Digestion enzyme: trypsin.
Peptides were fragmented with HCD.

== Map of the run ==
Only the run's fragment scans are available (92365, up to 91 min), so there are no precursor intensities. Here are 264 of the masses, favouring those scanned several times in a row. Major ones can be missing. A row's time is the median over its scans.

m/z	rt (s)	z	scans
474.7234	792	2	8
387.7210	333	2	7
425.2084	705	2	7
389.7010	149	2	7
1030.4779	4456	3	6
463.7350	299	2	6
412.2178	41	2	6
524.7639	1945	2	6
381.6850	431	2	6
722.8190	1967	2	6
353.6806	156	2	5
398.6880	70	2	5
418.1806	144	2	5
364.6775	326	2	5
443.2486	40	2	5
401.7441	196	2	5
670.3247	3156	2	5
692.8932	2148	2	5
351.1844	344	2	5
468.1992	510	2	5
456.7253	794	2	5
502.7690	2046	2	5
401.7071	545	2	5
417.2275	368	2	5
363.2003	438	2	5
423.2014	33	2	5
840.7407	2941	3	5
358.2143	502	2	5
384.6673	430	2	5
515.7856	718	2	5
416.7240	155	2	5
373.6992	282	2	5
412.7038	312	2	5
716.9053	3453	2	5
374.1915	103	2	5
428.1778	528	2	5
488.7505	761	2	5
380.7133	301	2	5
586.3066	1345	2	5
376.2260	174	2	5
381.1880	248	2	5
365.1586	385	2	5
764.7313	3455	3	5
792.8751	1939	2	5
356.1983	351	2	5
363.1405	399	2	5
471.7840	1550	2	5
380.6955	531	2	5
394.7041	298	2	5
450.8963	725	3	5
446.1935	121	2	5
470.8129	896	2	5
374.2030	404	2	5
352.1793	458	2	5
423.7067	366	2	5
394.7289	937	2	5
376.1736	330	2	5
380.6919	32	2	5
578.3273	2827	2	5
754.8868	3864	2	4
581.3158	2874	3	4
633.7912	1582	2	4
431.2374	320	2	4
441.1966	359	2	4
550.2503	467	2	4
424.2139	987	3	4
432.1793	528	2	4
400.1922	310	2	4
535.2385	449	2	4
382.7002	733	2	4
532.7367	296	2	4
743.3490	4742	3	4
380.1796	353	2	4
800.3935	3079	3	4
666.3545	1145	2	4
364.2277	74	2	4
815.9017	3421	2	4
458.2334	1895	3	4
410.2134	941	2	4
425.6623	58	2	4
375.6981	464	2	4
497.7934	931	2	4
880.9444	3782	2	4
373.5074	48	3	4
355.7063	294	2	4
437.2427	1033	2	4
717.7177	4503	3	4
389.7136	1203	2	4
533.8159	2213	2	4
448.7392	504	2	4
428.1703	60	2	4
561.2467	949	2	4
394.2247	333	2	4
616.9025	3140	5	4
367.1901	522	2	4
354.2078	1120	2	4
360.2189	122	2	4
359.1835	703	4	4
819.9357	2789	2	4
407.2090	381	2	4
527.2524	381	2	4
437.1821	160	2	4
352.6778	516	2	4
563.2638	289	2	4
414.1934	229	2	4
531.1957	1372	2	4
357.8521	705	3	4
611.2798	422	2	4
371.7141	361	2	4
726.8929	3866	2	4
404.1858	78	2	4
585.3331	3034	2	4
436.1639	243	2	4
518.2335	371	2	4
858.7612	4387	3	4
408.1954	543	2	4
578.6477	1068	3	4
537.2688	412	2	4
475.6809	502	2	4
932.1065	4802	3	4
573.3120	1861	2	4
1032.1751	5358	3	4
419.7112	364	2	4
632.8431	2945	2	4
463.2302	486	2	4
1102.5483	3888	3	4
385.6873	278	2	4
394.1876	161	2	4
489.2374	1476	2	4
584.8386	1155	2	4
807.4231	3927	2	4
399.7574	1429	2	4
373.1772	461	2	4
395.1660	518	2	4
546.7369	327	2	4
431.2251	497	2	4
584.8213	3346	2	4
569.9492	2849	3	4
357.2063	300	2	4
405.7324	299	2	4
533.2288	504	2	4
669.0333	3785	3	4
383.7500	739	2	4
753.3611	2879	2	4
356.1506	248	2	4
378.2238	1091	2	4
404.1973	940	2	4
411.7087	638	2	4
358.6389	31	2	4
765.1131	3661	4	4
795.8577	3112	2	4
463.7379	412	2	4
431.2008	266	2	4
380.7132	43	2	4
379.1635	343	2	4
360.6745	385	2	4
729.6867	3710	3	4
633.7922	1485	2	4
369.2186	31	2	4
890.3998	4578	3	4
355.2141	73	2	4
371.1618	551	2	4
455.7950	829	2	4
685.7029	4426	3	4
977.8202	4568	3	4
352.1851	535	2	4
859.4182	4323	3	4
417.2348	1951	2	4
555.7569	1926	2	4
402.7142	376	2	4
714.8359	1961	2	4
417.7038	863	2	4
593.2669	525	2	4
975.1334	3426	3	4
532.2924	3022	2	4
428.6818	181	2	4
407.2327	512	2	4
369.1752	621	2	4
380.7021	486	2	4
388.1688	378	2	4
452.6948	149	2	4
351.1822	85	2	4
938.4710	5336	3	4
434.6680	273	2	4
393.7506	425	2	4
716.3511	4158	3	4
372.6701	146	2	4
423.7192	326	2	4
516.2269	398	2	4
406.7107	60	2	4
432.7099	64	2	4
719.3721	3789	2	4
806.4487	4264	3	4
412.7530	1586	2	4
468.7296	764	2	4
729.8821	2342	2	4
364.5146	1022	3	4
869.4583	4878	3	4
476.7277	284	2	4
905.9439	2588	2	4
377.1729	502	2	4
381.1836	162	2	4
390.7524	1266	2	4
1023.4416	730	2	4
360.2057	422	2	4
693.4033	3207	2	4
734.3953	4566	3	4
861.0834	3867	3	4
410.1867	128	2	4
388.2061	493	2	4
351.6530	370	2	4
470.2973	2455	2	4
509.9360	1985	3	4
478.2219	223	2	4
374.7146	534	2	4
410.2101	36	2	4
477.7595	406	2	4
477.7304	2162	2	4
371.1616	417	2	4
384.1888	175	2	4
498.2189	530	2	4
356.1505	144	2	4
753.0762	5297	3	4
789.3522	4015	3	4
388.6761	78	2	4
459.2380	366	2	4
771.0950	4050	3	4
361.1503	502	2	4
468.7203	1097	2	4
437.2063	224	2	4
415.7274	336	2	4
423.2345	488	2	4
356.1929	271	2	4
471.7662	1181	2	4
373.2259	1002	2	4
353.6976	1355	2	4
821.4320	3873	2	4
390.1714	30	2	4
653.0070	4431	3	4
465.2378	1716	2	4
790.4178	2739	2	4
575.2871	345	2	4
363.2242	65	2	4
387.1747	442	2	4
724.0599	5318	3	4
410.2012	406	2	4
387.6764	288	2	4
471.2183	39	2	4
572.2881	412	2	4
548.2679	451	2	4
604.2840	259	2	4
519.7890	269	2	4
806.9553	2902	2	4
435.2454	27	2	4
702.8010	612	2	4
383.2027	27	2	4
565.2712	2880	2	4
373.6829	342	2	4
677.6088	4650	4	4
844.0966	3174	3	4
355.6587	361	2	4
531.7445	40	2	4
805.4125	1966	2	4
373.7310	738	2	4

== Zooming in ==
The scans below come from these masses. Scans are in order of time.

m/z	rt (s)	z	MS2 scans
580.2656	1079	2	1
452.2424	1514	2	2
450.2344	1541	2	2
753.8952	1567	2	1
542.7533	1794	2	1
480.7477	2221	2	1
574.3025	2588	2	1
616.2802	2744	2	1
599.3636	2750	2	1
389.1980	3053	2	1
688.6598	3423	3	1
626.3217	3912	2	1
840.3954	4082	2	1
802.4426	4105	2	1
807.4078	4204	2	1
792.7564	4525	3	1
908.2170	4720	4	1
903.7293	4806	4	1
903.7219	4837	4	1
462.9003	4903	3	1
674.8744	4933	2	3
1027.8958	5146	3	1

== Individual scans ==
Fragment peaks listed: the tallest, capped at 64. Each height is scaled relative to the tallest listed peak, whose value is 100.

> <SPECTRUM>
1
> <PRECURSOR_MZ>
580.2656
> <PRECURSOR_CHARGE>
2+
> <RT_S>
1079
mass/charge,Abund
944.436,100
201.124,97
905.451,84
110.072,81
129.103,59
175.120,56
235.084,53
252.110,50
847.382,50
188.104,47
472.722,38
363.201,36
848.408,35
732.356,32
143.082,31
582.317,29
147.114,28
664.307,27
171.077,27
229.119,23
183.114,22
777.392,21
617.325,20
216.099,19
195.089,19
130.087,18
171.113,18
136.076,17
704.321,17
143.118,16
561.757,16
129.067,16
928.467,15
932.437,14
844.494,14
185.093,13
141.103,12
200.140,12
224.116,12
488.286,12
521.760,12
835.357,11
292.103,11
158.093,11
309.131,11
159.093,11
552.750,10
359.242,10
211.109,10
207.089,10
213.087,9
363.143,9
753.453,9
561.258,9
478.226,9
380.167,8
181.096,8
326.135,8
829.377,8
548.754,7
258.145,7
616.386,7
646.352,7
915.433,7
Match: NTPDDEEALR
Confidence in the match: very strong
Explained peaks: y1-NH3 at 158.093 | y1 at 175.120 | a2 at 188.104 | b2 at 216.099 | y3 at 359.242 | y8++ at 472.722 | y4 at 488.286 | y5 at 617.325 | y6 at 732.356 | y7-H2O at 829.377 | y7 at 847.382 | y8 at 944.436
Probable second peptide in the scan: NHGAIWDTSR [z=2] - b2 at 252.110 | b3 at 309.131 | y3 at 363.201 | b4 at 380.167 | y4 at 478.226 | y5 at 664.307 | y6 at 777.392 | y8 at 905.451

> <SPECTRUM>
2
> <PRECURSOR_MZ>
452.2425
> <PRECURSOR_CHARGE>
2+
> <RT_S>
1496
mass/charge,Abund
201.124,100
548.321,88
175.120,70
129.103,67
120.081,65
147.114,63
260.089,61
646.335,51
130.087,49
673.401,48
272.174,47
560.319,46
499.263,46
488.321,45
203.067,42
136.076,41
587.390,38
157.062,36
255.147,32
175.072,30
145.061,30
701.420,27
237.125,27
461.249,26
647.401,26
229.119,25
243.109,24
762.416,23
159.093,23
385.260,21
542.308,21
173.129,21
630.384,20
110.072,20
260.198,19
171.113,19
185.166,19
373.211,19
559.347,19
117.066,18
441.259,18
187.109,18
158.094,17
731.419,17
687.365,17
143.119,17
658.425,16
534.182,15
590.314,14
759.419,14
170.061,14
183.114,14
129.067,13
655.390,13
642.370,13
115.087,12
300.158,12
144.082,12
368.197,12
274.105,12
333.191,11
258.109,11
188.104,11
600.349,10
Match: SDAQELIK
Confidence in the match: very weak
Not ruled out: SDAQEIIK - very weak
Leucine and isoleucine cannot be told apart here.
Explained peaks under the best match: y1-H2O at 129.103 | y1-NH3 at 130.087 | y1 at 147.114 | a2 at 175.072 | b2 at 203.067 | y2 at 260.198 | b3 at 274.105 | y5 at 630.384 | y6 at 701.420

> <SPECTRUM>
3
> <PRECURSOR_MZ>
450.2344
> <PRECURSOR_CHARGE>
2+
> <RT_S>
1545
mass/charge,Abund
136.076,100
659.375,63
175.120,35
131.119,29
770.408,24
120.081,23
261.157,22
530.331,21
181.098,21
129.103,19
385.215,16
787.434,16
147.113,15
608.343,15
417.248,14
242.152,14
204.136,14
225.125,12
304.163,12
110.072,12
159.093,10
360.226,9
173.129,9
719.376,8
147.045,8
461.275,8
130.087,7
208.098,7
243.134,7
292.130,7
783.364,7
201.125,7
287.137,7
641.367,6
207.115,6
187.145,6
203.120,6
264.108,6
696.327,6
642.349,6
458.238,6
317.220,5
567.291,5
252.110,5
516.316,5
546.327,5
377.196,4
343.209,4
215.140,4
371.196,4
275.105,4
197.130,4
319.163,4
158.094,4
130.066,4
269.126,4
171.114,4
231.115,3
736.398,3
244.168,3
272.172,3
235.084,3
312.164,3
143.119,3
Match: YQFTVGGK
Confidence in the match: very strong
Explained peaks: Imm-F at 120.081 | y1-H2O at 129.103 | y1-NH3 at 130.087 | Imm-Y at 136.076 | y1 at 147.113 | y2 at 204.136 | y3 at 261.157 | b2-NH3 at 275.105 | b2 at 292.130 | y4 at 360.226 | y5 at 461.275 | y6 at 608.343 | y7-NH3 at 719.376 | y7 at 736.398

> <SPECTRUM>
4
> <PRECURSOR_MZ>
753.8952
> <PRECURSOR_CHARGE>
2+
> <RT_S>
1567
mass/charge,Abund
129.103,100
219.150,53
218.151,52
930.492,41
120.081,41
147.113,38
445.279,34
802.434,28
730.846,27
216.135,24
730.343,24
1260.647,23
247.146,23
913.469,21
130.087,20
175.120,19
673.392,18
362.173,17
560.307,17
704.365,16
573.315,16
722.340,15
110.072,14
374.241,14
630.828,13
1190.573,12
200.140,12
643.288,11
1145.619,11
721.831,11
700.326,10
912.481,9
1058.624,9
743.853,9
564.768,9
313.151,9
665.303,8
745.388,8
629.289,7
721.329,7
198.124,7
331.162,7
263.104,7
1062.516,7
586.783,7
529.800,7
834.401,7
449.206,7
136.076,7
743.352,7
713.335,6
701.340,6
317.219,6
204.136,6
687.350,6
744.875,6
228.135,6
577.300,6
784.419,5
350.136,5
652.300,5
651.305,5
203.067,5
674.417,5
Match: VFDSKQELDAGVAK
Confidence in the match: very strong
Explained peaks: Imm-F at 120.081 | y1-H2O at 129.103 | y1-NH3 at 130.087 | y1 at 147.113 | internal-SK-H2O at 198.124 | y2-H2O at 200.140 | internal-DS at 203.067 | internal-SK at 216.135 | y2 at 218.151 | a2 at 219.150 | internal-AGV at 228.135 | b2 at 247.146 | internal-FD at 263.104 | internal-DSK-H2O at 313.151 | y3 at 317.219 | internal-DSK at 331.162 | internal-FDS at 350.136 | b3 at 362.173 | y4 at 374.241 | y5 at 445.279 | b4 at 449.206 | y10++ at 529.800 | y6 at 560.307 | y11++ at 573.315 | b5 at 577.300 | b11-H2O++ at 586.783 | y12++ at 630.828 | y7 at 673.392 | b6-H2O at 687.350 | y13++ at 704.365 | p-NH3++ at 745.388 | y8-H2O at 784.419 | y8 at 802.434 | b7 at 834.401 | y9-H2O at 912.481 | y9-NH3 at 913.469 | y9 at 930.492 | b9 at 1062.516 | y11 at 1145.619 | b11 at 1190.573 | y12 at 1260.647

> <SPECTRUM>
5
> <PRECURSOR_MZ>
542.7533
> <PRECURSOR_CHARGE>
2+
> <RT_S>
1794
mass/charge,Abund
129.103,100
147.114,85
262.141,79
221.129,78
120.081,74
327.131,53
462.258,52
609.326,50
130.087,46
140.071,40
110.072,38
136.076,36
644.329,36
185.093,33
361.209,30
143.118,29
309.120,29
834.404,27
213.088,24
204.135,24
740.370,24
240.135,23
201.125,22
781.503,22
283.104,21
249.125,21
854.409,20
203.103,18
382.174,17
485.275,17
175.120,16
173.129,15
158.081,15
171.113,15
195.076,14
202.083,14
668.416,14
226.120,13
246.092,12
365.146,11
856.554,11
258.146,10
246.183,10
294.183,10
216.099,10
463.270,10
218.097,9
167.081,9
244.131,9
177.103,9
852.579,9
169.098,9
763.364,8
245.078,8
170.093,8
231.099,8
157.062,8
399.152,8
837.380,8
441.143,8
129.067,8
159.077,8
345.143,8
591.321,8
Match: ETNMFTVDK
Confidence in the match: very strong
Explained peaks: Imm-F at 120.081 | y1-H2O at 129.103 | y1-NH3 at 130.087 | y1 at 147.114 | a2 at 203.103 | b2-H2O at 213.088 | b2 at 231.099 | y2-H2O at 244.131 | y2 at 262.141 | b3-H2O at 327.131 | b3 at 345.143 | y3 at 361.209 | y4 at 462.258 | y5-H2O at 591.321 | y5 at 609.326 | y6 at 740.370 | y7-NH3 at 837.380 | y7 at 854.409

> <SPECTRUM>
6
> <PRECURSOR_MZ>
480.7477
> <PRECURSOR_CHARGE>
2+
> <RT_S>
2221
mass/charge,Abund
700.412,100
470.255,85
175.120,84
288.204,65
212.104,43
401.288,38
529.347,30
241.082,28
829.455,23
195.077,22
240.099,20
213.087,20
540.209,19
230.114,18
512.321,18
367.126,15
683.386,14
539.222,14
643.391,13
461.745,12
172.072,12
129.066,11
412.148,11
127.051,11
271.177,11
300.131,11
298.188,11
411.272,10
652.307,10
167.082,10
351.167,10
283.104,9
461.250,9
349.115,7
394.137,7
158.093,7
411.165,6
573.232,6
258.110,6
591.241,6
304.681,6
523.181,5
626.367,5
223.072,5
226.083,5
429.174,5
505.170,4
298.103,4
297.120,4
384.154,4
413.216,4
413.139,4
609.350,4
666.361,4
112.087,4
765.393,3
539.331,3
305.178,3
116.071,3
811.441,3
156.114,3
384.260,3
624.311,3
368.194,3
Match: EMNGQIIR
Confidence in the match: strong
Explained peaks: Imm-R-NH3 at 112.087 | y1-NH3 at 158.093 | y1 at 175.120 | y2-NH3 at 271.177 | y2 at 288.204 | internal-NGQ at 300.131 | y3-NH3 at 384.260 | y3 at 401.288 | internal-NGQI at 413.216 | y4-NH3 at 512.321 | y4 at 529.347 | y6-NH3 at 683.386 | y6 at 700.412

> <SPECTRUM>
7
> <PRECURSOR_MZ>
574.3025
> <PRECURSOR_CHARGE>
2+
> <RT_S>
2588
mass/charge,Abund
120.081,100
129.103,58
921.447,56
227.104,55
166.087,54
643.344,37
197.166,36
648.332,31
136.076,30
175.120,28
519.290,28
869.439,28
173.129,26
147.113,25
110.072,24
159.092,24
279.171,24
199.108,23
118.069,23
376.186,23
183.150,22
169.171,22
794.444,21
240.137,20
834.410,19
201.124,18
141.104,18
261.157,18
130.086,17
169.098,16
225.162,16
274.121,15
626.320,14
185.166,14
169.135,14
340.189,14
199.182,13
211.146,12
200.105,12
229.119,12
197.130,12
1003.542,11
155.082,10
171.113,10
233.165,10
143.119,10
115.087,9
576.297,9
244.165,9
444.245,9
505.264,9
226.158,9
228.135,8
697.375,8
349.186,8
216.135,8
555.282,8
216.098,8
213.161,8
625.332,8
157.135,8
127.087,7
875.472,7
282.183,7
Match: SKLDAQPELF
Confidence in the match: very strong
Explained peaks: Imm-F at 120.081 | y1 at 166.087 | b2-NH3 at 199.108 | b2 at 216.135 | y2 at 279.171 | internal-PEL at 340.189 | b4 at 444.245 | y4 at 505.264 | b6-H2O at 625.332 | b6-NH3 at 626.320 | b6 at 643.344 | b8 at 869.439

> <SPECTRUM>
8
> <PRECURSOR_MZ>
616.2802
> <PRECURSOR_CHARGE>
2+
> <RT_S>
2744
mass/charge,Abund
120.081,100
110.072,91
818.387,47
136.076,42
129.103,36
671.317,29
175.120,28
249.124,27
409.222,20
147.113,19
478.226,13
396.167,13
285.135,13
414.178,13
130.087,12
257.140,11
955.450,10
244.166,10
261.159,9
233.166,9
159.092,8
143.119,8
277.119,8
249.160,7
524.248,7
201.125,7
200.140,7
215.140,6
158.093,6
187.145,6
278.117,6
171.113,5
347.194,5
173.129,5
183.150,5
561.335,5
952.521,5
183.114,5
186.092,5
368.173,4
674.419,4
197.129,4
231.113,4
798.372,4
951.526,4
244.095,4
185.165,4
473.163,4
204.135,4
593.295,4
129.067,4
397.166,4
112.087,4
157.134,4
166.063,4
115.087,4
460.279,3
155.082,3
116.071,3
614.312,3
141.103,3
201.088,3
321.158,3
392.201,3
Match: EFHFFDAYR
Confidence in the match: very strong
Explained peaks: Imm-H at 110.072 | Imm-R-NH3 at 112.087 | Imm-F at 120.081 | Imm-Y at 136.076 | y1-NH3 at 158.093 | y1 at 175.120 | a2 at 249.124 | internal-FH-CO at 257.140 | b2 at 277.119 | internal-FH at 285.135 | y2-NH3 at 321.158 | b3-H2O at 396.167 | y3 at 409.222 | b3 at 414.178 | y7++ at 478.226 | y4 at 524.248 | y5 at 671.317 | y6 at 818.387 | y7 at 955.450

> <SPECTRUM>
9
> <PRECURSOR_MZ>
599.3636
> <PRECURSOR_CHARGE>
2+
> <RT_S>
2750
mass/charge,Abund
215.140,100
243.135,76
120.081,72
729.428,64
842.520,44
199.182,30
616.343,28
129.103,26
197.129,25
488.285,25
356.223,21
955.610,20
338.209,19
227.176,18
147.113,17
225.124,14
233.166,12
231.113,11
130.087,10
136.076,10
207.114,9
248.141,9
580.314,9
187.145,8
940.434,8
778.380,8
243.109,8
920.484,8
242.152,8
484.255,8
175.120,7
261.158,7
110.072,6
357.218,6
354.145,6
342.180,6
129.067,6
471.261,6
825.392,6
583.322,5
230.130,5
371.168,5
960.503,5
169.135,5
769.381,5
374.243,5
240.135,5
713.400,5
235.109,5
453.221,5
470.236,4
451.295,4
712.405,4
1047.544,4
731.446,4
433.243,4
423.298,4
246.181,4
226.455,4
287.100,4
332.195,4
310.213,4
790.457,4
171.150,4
Match: ELLLLQNQVK
Confidence in the match: very strong
Explained peaks: y1-H2O at 129.103 | y1-NH3 at 130.087 | y1 at 147.113 | internal-LL-CO at 199.182 | a2 at 215.140 | b2-H2O at 225.124 | internal-LL at 227.176 | internal-LQ at 242.152 | internal-QN at 243.109 | b2 at 243.135 | y2 at 246.181 | b3-H2O at 338.209 | internal-NQV at 342.180 | b3 at 356.223 | y3-NH3 at 357.218 | internal-QNQ at 371.168 | y3 at 374.243 | b4-H2O at 451.295 | internal-QNQV at 470.236 | y4-NH3 at 471.261 | internal-LQNQ at 484.255 | y4 at 488.285 | y5 at 616.343 | y6-NH3 at 712.405 | y6 at 729.428 | y7 at 842.520 | y8 at 955.610

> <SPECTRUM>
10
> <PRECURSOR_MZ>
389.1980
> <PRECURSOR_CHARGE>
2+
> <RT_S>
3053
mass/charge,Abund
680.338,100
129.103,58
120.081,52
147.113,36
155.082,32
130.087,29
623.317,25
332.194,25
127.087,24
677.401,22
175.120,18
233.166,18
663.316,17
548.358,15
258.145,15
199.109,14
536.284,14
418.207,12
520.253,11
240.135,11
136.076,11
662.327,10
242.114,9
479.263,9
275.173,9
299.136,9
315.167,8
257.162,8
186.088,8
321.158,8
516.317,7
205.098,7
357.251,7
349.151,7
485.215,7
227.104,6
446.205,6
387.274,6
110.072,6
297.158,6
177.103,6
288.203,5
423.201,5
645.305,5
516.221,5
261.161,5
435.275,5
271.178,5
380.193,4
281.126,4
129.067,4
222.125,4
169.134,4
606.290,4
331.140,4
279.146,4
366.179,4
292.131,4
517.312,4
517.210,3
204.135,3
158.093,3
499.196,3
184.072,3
Match: PGSGFGQK
Confidence in the match: very strong
Explained peaks: Imm-F at 120.081 | a2 at 127.087 | y1-H2O at 129.103 | y1-NH3 at 130.087 | y1 at 147.113 | b2 at 155.082 | internal-GQ-CO at 158.093 | internal-GF-CO at 177.103 | internal-GQ at 186.088 | internal-GF at 205.098 | y4++ at 240.135 | b3 at 242.114 | y2-H2O at 257.162 | y2-NH3 at 258.145 | y2 at 275.173 | b4-H2O at 281.126 | internal-SGF at 292.131 | b4 at 299.136 | y3-NH3 at 315.167 | y3 at 332.194 | internal-GSGF at 349.151 | p-H2O++ at 380.193 | a5 at 418.207 | b5 at 446.205 | y4 at 479.263 | b6-H2O at 485.215 | y5 at 536.284 | y6-NH3 at 606.290 | y6 at 623.317 | y7-H2O at 662.327 | y7-NH3 at 663.316 | y7 at 680.338

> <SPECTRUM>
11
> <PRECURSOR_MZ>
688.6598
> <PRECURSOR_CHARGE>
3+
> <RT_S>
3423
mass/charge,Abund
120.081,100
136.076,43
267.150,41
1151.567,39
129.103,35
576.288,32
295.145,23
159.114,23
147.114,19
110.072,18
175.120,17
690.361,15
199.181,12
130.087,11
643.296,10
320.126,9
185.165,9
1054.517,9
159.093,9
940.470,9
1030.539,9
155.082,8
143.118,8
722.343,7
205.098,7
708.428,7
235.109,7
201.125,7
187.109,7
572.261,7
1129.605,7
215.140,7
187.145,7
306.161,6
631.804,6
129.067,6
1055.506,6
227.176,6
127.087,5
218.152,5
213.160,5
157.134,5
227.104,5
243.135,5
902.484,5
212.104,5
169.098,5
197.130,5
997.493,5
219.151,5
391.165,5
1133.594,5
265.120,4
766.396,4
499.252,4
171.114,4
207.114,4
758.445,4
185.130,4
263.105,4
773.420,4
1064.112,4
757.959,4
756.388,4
Match: unidentified

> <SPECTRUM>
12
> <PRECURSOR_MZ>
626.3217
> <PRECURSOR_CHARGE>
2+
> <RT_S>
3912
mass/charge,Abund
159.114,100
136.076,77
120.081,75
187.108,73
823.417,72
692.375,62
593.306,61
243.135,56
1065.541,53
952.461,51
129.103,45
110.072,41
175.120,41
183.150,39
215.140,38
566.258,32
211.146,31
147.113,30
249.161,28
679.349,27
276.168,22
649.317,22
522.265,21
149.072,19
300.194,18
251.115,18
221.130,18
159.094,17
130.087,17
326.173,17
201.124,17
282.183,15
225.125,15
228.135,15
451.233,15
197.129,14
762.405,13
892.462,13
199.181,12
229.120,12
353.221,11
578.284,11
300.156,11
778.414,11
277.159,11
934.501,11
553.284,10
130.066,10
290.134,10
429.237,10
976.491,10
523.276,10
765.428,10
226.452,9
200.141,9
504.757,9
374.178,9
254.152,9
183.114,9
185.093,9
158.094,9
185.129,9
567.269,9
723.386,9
Match: SVLEMVAAFER
Confidence in the match: very strong
Explained peaks: Imm-F at 120.081 | y1-NH3 at 158.094 | a2 at 159.114 | y1 at 175.120 | b2 at 187.108 | internal-LE-CO at 215.140 | internal-LE-H2O at 225.125 | internal-LE at 243.135 | b3-H2O at 282.183 | b3 at 300.194 | internal-LEM at 374.178 | b4 at 429.237 | y3 at 451.233 | y4 at 522.265 | y5 at 593.306 | y6 at 692.375 | y7 at 823.417 | y8 at 952.461 | y9 at 1065.541

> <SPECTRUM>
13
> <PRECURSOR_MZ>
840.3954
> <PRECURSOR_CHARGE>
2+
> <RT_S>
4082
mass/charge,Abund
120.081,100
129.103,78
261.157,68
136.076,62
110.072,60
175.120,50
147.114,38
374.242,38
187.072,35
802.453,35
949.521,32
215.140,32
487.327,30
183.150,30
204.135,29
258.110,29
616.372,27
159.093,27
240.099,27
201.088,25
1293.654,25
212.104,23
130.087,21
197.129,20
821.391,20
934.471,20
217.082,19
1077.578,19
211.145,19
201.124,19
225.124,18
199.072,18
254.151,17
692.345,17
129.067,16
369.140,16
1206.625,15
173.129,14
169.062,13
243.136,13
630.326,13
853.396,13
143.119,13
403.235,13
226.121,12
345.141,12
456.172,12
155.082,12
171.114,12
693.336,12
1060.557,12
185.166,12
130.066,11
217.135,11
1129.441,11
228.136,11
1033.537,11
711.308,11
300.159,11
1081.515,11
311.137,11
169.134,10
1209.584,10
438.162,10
Match: EGAESEQFWELLGGK
Confidence in the match: moderate
Not ruled out: EGAESEQFWEILGGK - very weak
Leucine and isoleucine cannot be told apart here.
Explained peaks under the best match: Imm-F at 120.081 | internal-GA at 129.067 | y1-H2O at 129.103 | y1-NH3 at 130.087 | internal-LG-CO at 143.119 | y1 at 147.114 | Imm-W at 159.093 | b2-H2O at 169.062 | internal-LG at 171.114 | b2 at 187.072 | internal-ES-H2O at 199.072 | internal-AE at 201.088 | y2 at 204.135 | internal-EL-CO at 215.140 | internal-ES at 217.082 | internal-EL-H2O at 225.124 | internal-LGG at 228.136 | b3-H2O at 240.099 | internal-EL at 243.136 | b3 at 258.110 | y3 at 261.157 | internal-SEQ at 345.141 | b4-H2O at 369.140 | y4 at 374.242 | b5-H2O at 456.172 | y5 at 487.327 | y6 at 616.372 | y7 at 802.453 | y8 at 949.521 | y9-NH3 at 1060.557 | y9 at 1077.578 | y10 at 1206.625 | y11 at 1293.654
Probable second peptide in the scan: QQAYGYSSEDVQMVIESMAAQGK [z=3] - y4 at 403.235 | y7 at 692.345 | y8 at 821.391 | y9 at 934.471 | y10 at 1033.537

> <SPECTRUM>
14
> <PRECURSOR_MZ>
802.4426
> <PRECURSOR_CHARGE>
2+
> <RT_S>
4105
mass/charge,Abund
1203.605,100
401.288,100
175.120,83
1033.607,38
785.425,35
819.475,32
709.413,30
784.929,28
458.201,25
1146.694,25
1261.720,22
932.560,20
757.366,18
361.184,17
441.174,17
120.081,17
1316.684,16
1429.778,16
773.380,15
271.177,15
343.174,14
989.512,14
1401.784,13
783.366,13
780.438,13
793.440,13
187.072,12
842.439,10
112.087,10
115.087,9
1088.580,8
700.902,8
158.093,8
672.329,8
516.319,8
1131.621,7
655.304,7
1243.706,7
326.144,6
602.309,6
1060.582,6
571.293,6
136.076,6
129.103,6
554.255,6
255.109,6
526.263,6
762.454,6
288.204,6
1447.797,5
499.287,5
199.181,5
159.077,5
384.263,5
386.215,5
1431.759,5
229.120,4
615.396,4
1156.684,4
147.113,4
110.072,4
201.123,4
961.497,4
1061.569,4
Match: GERDITLGFVDLLR
Confidence in the match: very strong
Explained peaks: Imm-R-NH3 at 112.087 | Imm-F at 120.081 | y1-NH3 at 158.093 | a2 at 159.077 | y1 at 175.120 | b2 at 187.072 | internal-DI-CO at 201.123 | internal-DI at 229.120 | y2-NH3 at 271.177 | y2 at 288.204 | b3-NH3 at 326.144 | b3 at 343.174 | y3-NH3 at 384.263 | y3 at 401.288 | b4-NH3 at 441.174 | b4 at 458.201 | y4-NH3 at 499.287 | y4 at 516.319 | b5-NH3 at 554.255 | b11++ at 602.309 | b6-NH3 at 655.304 | b6 at 672.329 | y12-NH3++ at 700.902 | y12++ at 709.413 | y6 at 762.454 | b7 at 785.425 | p-H2O++ at 793.440 | y7 at 819.475 | b8 at 842.439 | y8 at 932.560 | b9 at 989.512 | y9 at 1033.607 | a10 at 1060.582 | b10 at 1088.580 | y10 at 1146.694 | b11 at 1203.605 | y11-H2O at 1243.706 | y11 at 1261.720 | b12 at 1316.684 | a13 at 1401.784 | b13 at 1429.778

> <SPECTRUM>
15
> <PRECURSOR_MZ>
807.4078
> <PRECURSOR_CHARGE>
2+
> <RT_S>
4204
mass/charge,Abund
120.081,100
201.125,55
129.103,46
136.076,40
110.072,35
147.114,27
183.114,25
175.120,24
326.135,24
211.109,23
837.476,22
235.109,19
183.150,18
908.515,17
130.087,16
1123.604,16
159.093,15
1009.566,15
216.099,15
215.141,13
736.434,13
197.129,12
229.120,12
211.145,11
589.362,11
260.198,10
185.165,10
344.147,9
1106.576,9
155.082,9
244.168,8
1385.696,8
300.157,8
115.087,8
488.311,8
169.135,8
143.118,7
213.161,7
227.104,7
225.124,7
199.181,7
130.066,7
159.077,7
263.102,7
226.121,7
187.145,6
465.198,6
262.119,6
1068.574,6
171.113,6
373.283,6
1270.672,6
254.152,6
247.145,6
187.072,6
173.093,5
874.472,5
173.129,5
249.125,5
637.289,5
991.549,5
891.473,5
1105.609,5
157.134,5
Match: EVDFNTATFTDILK
Confidence in the match: very strong
Explained peaks: Imm-F at 120.081 | y1-H2O at 129.103 | y1-NH3 at 130.087 | y1 at 147.114 | internal-TA-H2O at 155.082 | internal-TA at 173.093 | a2 at 201.125 | b2-H2O at 211.109 | internal-NT at 216.099 | b2 at 229.120 | internal-DF-CO at 235.109 | internal-TF at 249.125 | y2 at 260.198 | internal-FN at 262.119 | internal-DF at 263.102 | b3-H2O at 326.135 | b3 at 344.147 | y3 at 373.283 | internal-TFTD at 465.198 | y4 at 488.311 | y5 at 589.362 | y6 at 736.434 | y7 at 837.476 | y8 at 908.515 | y9-H2O at 991.549 | y9 at 1009.566 | y10-NH3 at 1106.576 | y10 at 1123.604 | y11 at 1270.672 | y12 at 1385.696

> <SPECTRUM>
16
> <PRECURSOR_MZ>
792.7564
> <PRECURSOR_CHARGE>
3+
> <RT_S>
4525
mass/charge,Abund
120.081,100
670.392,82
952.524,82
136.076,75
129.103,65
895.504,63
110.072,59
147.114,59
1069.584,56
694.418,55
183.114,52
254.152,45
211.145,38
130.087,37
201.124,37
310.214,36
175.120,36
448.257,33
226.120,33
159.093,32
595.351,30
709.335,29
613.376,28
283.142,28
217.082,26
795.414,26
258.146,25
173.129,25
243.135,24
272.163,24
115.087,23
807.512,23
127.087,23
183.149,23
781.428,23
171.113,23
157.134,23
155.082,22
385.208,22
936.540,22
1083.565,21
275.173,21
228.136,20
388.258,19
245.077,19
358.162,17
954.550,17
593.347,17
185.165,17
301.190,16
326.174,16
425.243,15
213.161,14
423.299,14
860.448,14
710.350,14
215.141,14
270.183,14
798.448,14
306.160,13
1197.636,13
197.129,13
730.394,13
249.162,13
Match: LGVDPLVIELDEMGPQGPQLQK
Confidence in the match: very strong
Explained peaks: y1-H2O at 129.103 | y1-NH3 at 130.087 | y1 at 147.114 | b2 at 171.113 | y2-NH3 at 258.146 | b3 at 270.183 | y2 at 275.173 | internal-GPQ at 283.142 | internal-PLV at 310.214 | internal-DPL at 326.174 | internal-ELD at 358.162 | b4 at 385.208 | y3 at 388.258 | internal-PLVI at 423.299 | internal-VDPL at 425.243 | y8++ at 448.257 | b6 at 595.351 | y5 at 613.376 | y6 at 670.392 | b7 at 694.418 | y7-NH3 at 781.428 | y7 at 798.448 | b8 at 807.512 | y8 at 895.504 | b9 at 936.540 | y9 at 952.524 | y10 at 1083.565

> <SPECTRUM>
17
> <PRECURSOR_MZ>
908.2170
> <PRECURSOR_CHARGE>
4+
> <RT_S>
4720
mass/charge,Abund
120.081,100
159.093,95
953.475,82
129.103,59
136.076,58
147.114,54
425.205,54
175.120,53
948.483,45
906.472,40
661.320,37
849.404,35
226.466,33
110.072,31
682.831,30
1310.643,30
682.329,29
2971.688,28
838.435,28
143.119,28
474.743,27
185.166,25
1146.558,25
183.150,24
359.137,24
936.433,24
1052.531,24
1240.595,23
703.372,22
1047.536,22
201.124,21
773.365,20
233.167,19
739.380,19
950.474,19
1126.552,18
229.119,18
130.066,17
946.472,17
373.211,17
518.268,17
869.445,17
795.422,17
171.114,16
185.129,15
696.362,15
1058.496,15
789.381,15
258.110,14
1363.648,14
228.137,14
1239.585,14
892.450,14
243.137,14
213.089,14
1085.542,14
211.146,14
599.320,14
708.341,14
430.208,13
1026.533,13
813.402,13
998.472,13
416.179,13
Match: M(+15.99)HAHLTAAVVSNDILFLQEVIGNSVN(+0.98)GTTYAGLR isolated at M+1
Confidence in the match: strong
Explained peaks: Imm-H at 110.072 | Imm-F at 120.081 | Imm-Y at 136.076 | internal-AV-CO at 143.119 | internal-AV at 171.114 | y1 at 175.120 | internal-DI-CO at 201.124 | internal-DI at 229.119 | internal-QE at 258.110 | internal-VSND at 416.179 | b8++ at 425.205 | b9++ at 474.743 | y10-NH3++ at 518.268 | b13++ at 682.329 | b13++ iso1 at 682.831 | y14-H2O++ at 703.372 | b15++ at 795.422 | y8 at 838.435 | b8 at 849.404 | y9-NH3 at 936.433 | b9 at 948.483 | y9 at 953.475 | b10 at 1047.536 | y10 at 1052.531 | y13 at 1310.643 | b13 at 1363.648

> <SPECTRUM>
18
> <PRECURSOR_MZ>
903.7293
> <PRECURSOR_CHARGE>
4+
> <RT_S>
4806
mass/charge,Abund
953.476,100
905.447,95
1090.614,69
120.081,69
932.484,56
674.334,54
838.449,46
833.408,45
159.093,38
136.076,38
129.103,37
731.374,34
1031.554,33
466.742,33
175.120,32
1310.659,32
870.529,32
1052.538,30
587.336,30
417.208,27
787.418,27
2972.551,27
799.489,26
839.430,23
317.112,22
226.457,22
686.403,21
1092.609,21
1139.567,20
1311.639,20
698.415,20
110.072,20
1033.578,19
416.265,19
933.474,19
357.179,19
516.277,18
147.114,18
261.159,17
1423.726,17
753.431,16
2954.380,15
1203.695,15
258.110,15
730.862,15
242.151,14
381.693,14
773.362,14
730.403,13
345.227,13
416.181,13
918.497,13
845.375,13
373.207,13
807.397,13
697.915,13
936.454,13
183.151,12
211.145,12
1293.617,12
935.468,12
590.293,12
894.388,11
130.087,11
Match: MHAHLTAAVVSNDILFLQEVIGNSVNGTTYAGLR
Confidence in the match: strong
Not ruled out: MHAHLTAAVVSNDILFLQKVIGNSVNGTTYAGLR isolated at M+1 - very weak
The evidence is split between these peptides.
Explained peaks under the best match: Imm-H at 110.072 | Imm-F at 120.081 | Imm-Y at 136.076 | y1 at 175.120 | internal-AAV at 242.151 | internal-SND at 317.112 | y3 at 345.227 | internal-QEV at 357.179 | b7++ at 381.693 | internal-VSND at 416.181 | y4 at 416.265 | b8++ at 417.208 | b9++ at 466.742 | b10++ at 516.277 | b5 at 590.293 | b13++ at 674.334 | b15++ at 787.418 | b8 at 833.408 | y8 at 838.449 | b9 at 932.484 | y9-NH3 at 935.468 | b10 at 1031.554

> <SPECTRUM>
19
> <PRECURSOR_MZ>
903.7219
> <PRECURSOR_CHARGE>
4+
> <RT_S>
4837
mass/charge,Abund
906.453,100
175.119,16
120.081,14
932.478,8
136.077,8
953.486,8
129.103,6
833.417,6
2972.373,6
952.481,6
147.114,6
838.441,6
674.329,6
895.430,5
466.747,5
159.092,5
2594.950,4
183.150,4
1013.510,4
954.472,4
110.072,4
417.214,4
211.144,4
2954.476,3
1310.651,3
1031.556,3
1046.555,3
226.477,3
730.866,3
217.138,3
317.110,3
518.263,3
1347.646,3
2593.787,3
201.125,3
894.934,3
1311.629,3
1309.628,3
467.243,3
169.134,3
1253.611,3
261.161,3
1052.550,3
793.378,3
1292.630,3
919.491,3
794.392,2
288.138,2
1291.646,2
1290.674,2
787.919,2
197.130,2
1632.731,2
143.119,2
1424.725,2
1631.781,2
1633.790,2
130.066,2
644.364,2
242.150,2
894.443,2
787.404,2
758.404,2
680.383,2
Same precursor as scan 18. Shared peaks include scan 18's b8++, b9, b9++, b10, b13++, b15++, y1 and y8.
Match: MHAHLTAAVVSNDILFLQEVIGNSVNGTTYAGLR
Confidence in the match: strong
Explained peaks: Imm-H at 110.072 | Imm-F at 120.081 | Imm-Y at 136.077 | y1 at 175.119 | internal-AAV at 242.150 | internal-SND at 317.110 | b8++ at 417.214 | b9++ at 466.747 | internal-FLQE at 518.263 | b13++ at 674.329 | y6 at 680.383 | b14++ at 730.866 | b15++ at 787.404 | b8 at 833.417 | y8 at 838.441 | b9 at 932.478 | y9 at 952.481 | b10 at 1031.556 | y13-H2O at 1291.646 | y13-NH3 at 1292.630 | y13 at 1309.628 | b13 at 1347.646 | y16-NH3 at 1633.790

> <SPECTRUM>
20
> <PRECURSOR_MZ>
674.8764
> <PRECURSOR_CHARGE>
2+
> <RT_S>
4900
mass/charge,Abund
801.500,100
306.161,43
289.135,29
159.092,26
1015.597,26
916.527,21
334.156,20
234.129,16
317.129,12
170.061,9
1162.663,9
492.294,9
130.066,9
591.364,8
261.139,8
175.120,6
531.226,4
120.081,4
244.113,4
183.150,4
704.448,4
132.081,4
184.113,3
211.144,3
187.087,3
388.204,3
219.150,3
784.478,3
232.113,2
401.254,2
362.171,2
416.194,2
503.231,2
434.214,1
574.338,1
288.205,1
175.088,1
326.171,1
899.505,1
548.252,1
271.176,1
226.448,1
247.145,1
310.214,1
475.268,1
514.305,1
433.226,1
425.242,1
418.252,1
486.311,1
Match: WFVDPIVGFLR
Confidence in the match: very strong
Explained peaks: Imm-F at 120.081 | Imm-W at 159.092 | y1 at 175.120 | internal-PI-CO at 183.150 | internal-PI at 211.144 | internal-FV-CO at 219.150 | internal-FV at 247.145 | y2-NH3 at 271.176 | y2 at 288.205 | a2 at 306.161 | internal-PIV at 310.214 | internal-DPI at 326.171 | b2 at 334.156 | internal-FVD at 362.171 | y7++ at 401.254 | internal-VDPI at 425.242 | b3 at 433.226 | y4-NH3 at 475.268 | y4 at 492.294 | internal-PIVGF at 514.305 | b4 at 548.252 | y5-NH3 at 574.338 | y5 at 591.364 | y6 at 704.448 | y7-NH3 at 784.478 | y7 at 801.500 | y8-NH3 at 899.505 | y8 at 916.527 | y9 at 1015.597 | y10 at 1162.663

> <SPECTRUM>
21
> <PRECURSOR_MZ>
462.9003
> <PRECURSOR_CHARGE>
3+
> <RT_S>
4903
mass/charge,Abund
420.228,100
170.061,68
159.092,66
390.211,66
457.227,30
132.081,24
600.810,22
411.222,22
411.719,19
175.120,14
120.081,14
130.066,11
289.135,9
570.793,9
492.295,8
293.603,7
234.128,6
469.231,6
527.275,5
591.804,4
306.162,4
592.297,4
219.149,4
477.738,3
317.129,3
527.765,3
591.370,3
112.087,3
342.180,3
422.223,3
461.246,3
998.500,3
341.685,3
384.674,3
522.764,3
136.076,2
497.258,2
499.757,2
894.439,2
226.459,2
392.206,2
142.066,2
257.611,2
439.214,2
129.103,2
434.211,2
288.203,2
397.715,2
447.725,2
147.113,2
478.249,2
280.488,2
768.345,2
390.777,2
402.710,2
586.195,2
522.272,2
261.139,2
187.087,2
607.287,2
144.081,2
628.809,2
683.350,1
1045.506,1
Against scan 20, this peptide measures about 37.94 Da heavier. The peaks in common include scan 20's y1, y2, y4 and y5. Shifted by that mass: scan 20's b4 to 586.195.
Match: WFVDPIVGFLR with a calcium ion in place of two protons (+37.947 Da); the site is not settled
Confidence in the match: strong
Explained peaks: Imm-R-NH3 at 112.087 | Imm-F at 120.081 | Imm-W at 159.092 | y1 at 175.120 | y2 at 288.203 | a2 at 306.162 | p-NH3+++ at 457.227 | y8-NH3++ at 469.231 | y8++ at 477.738 | y4 at 492.295 | y9++ at 527.275 | b4 at 586.195 | y5 at 591.370 | y10-H2O++ at 591.804 | y10-NH3++ at 592.297 | y10++ at 600.810

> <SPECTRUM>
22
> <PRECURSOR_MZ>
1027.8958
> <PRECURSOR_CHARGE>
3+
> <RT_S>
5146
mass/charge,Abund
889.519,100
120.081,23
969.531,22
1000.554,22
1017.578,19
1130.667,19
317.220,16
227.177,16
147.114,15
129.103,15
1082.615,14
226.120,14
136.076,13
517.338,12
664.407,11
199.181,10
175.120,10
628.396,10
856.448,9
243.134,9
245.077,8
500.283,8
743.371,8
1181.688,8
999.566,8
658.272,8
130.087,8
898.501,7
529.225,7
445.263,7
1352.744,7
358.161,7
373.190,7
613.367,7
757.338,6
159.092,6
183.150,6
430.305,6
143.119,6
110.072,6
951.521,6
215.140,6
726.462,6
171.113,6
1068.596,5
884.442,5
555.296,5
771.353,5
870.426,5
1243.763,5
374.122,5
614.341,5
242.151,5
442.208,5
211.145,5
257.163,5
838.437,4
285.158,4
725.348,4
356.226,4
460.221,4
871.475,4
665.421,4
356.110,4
Match: ILLESGLGDAIVGGGIEDELLQPQFSIGLK
Confidence in the match: very strong
Explained peaks: Imm-F at 120.081 | y1-H2O at 129.103 | y1-NH3 at 130.087 | internal-GL-CO at 143.119 | y1 at 147.114 | internal-GL at 171.113 | a2 at 199.181 | internal-LE-CO at 215.140 | internal-QP at 226.120 | b2 at 227.177 | internal-LQ at 242.151 | internal-LE at 243.134 | internal-ED at 245.077 | internal-GGGI at 285.158 | y3 at 317.220 | internal-EDE-H2O at 356.110 | internal-IED at 358.161 | internal-PQF at 373.190 | internal-EDE at 374.122 | y4 at 430.305 | y8++ at 445.263 | internal-PQFS at 460.221 | y9-H2O++ at 500.283 | y5 at 517.338 | y6 at 664.407 | y8 at 889.519 | b9 at 898.501 | b10-H2O at 951.521 | b10 at 969.531 | y9-H2O at 999.566 | y19++ at 1000.554 | y9 at 1017.578 | b11 at 1082.615 | y10 at 1130.667 | b12 at 1181.688 | b15 at 1352.744

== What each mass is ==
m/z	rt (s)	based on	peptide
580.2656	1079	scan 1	NTPDDEEALR
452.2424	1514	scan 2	SDAQELIK (only a guess)
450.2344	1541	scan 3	YQFTVGGK
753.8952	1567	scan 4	VFDSKQELDAGVAK
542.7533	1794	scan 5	ETNMFTVDK
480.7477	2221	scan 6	EMNGQIIR
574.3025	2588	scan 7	SKLDAQPELF
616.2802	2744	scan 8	EFHFFDAYR
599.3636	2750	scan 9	ELLLLQNQVK
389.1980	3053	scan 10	PGSGFGQK
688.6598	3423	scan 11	unknown
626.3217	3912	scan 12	SVLEMVAAFER
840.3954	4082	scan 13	EGAESEQFWELLGGK (I or L uncertain)
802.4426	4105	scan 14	GERDITLGFVDLLR
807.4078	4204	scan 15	EVDFNTATFTDILK
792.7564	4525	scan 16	LGVDPLVIELDEMGPQGPQLQK
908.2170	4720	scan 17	M(+15.99)HAHLTAAVVSNDILFLQEVIGNSVN(+0.98)GTTYAGLR isolated at M+1
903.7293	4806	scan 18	MHAHLTAAVVSNDILFLQEVIGNSVNGTTYAGLR
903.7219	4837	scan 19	MHAHLTAAVVSNDILFLQEVIGNSVNGTTYAGLR
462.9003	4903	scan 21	WFVDPIVGFLR with a calcium ion in place of two protons (+37.947 Da); the site is not settled
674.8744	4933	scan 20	WFVDPIVGFLR
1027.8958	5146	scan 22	ILLESGLGDAIVGGGIEDELLQPQFSIGLK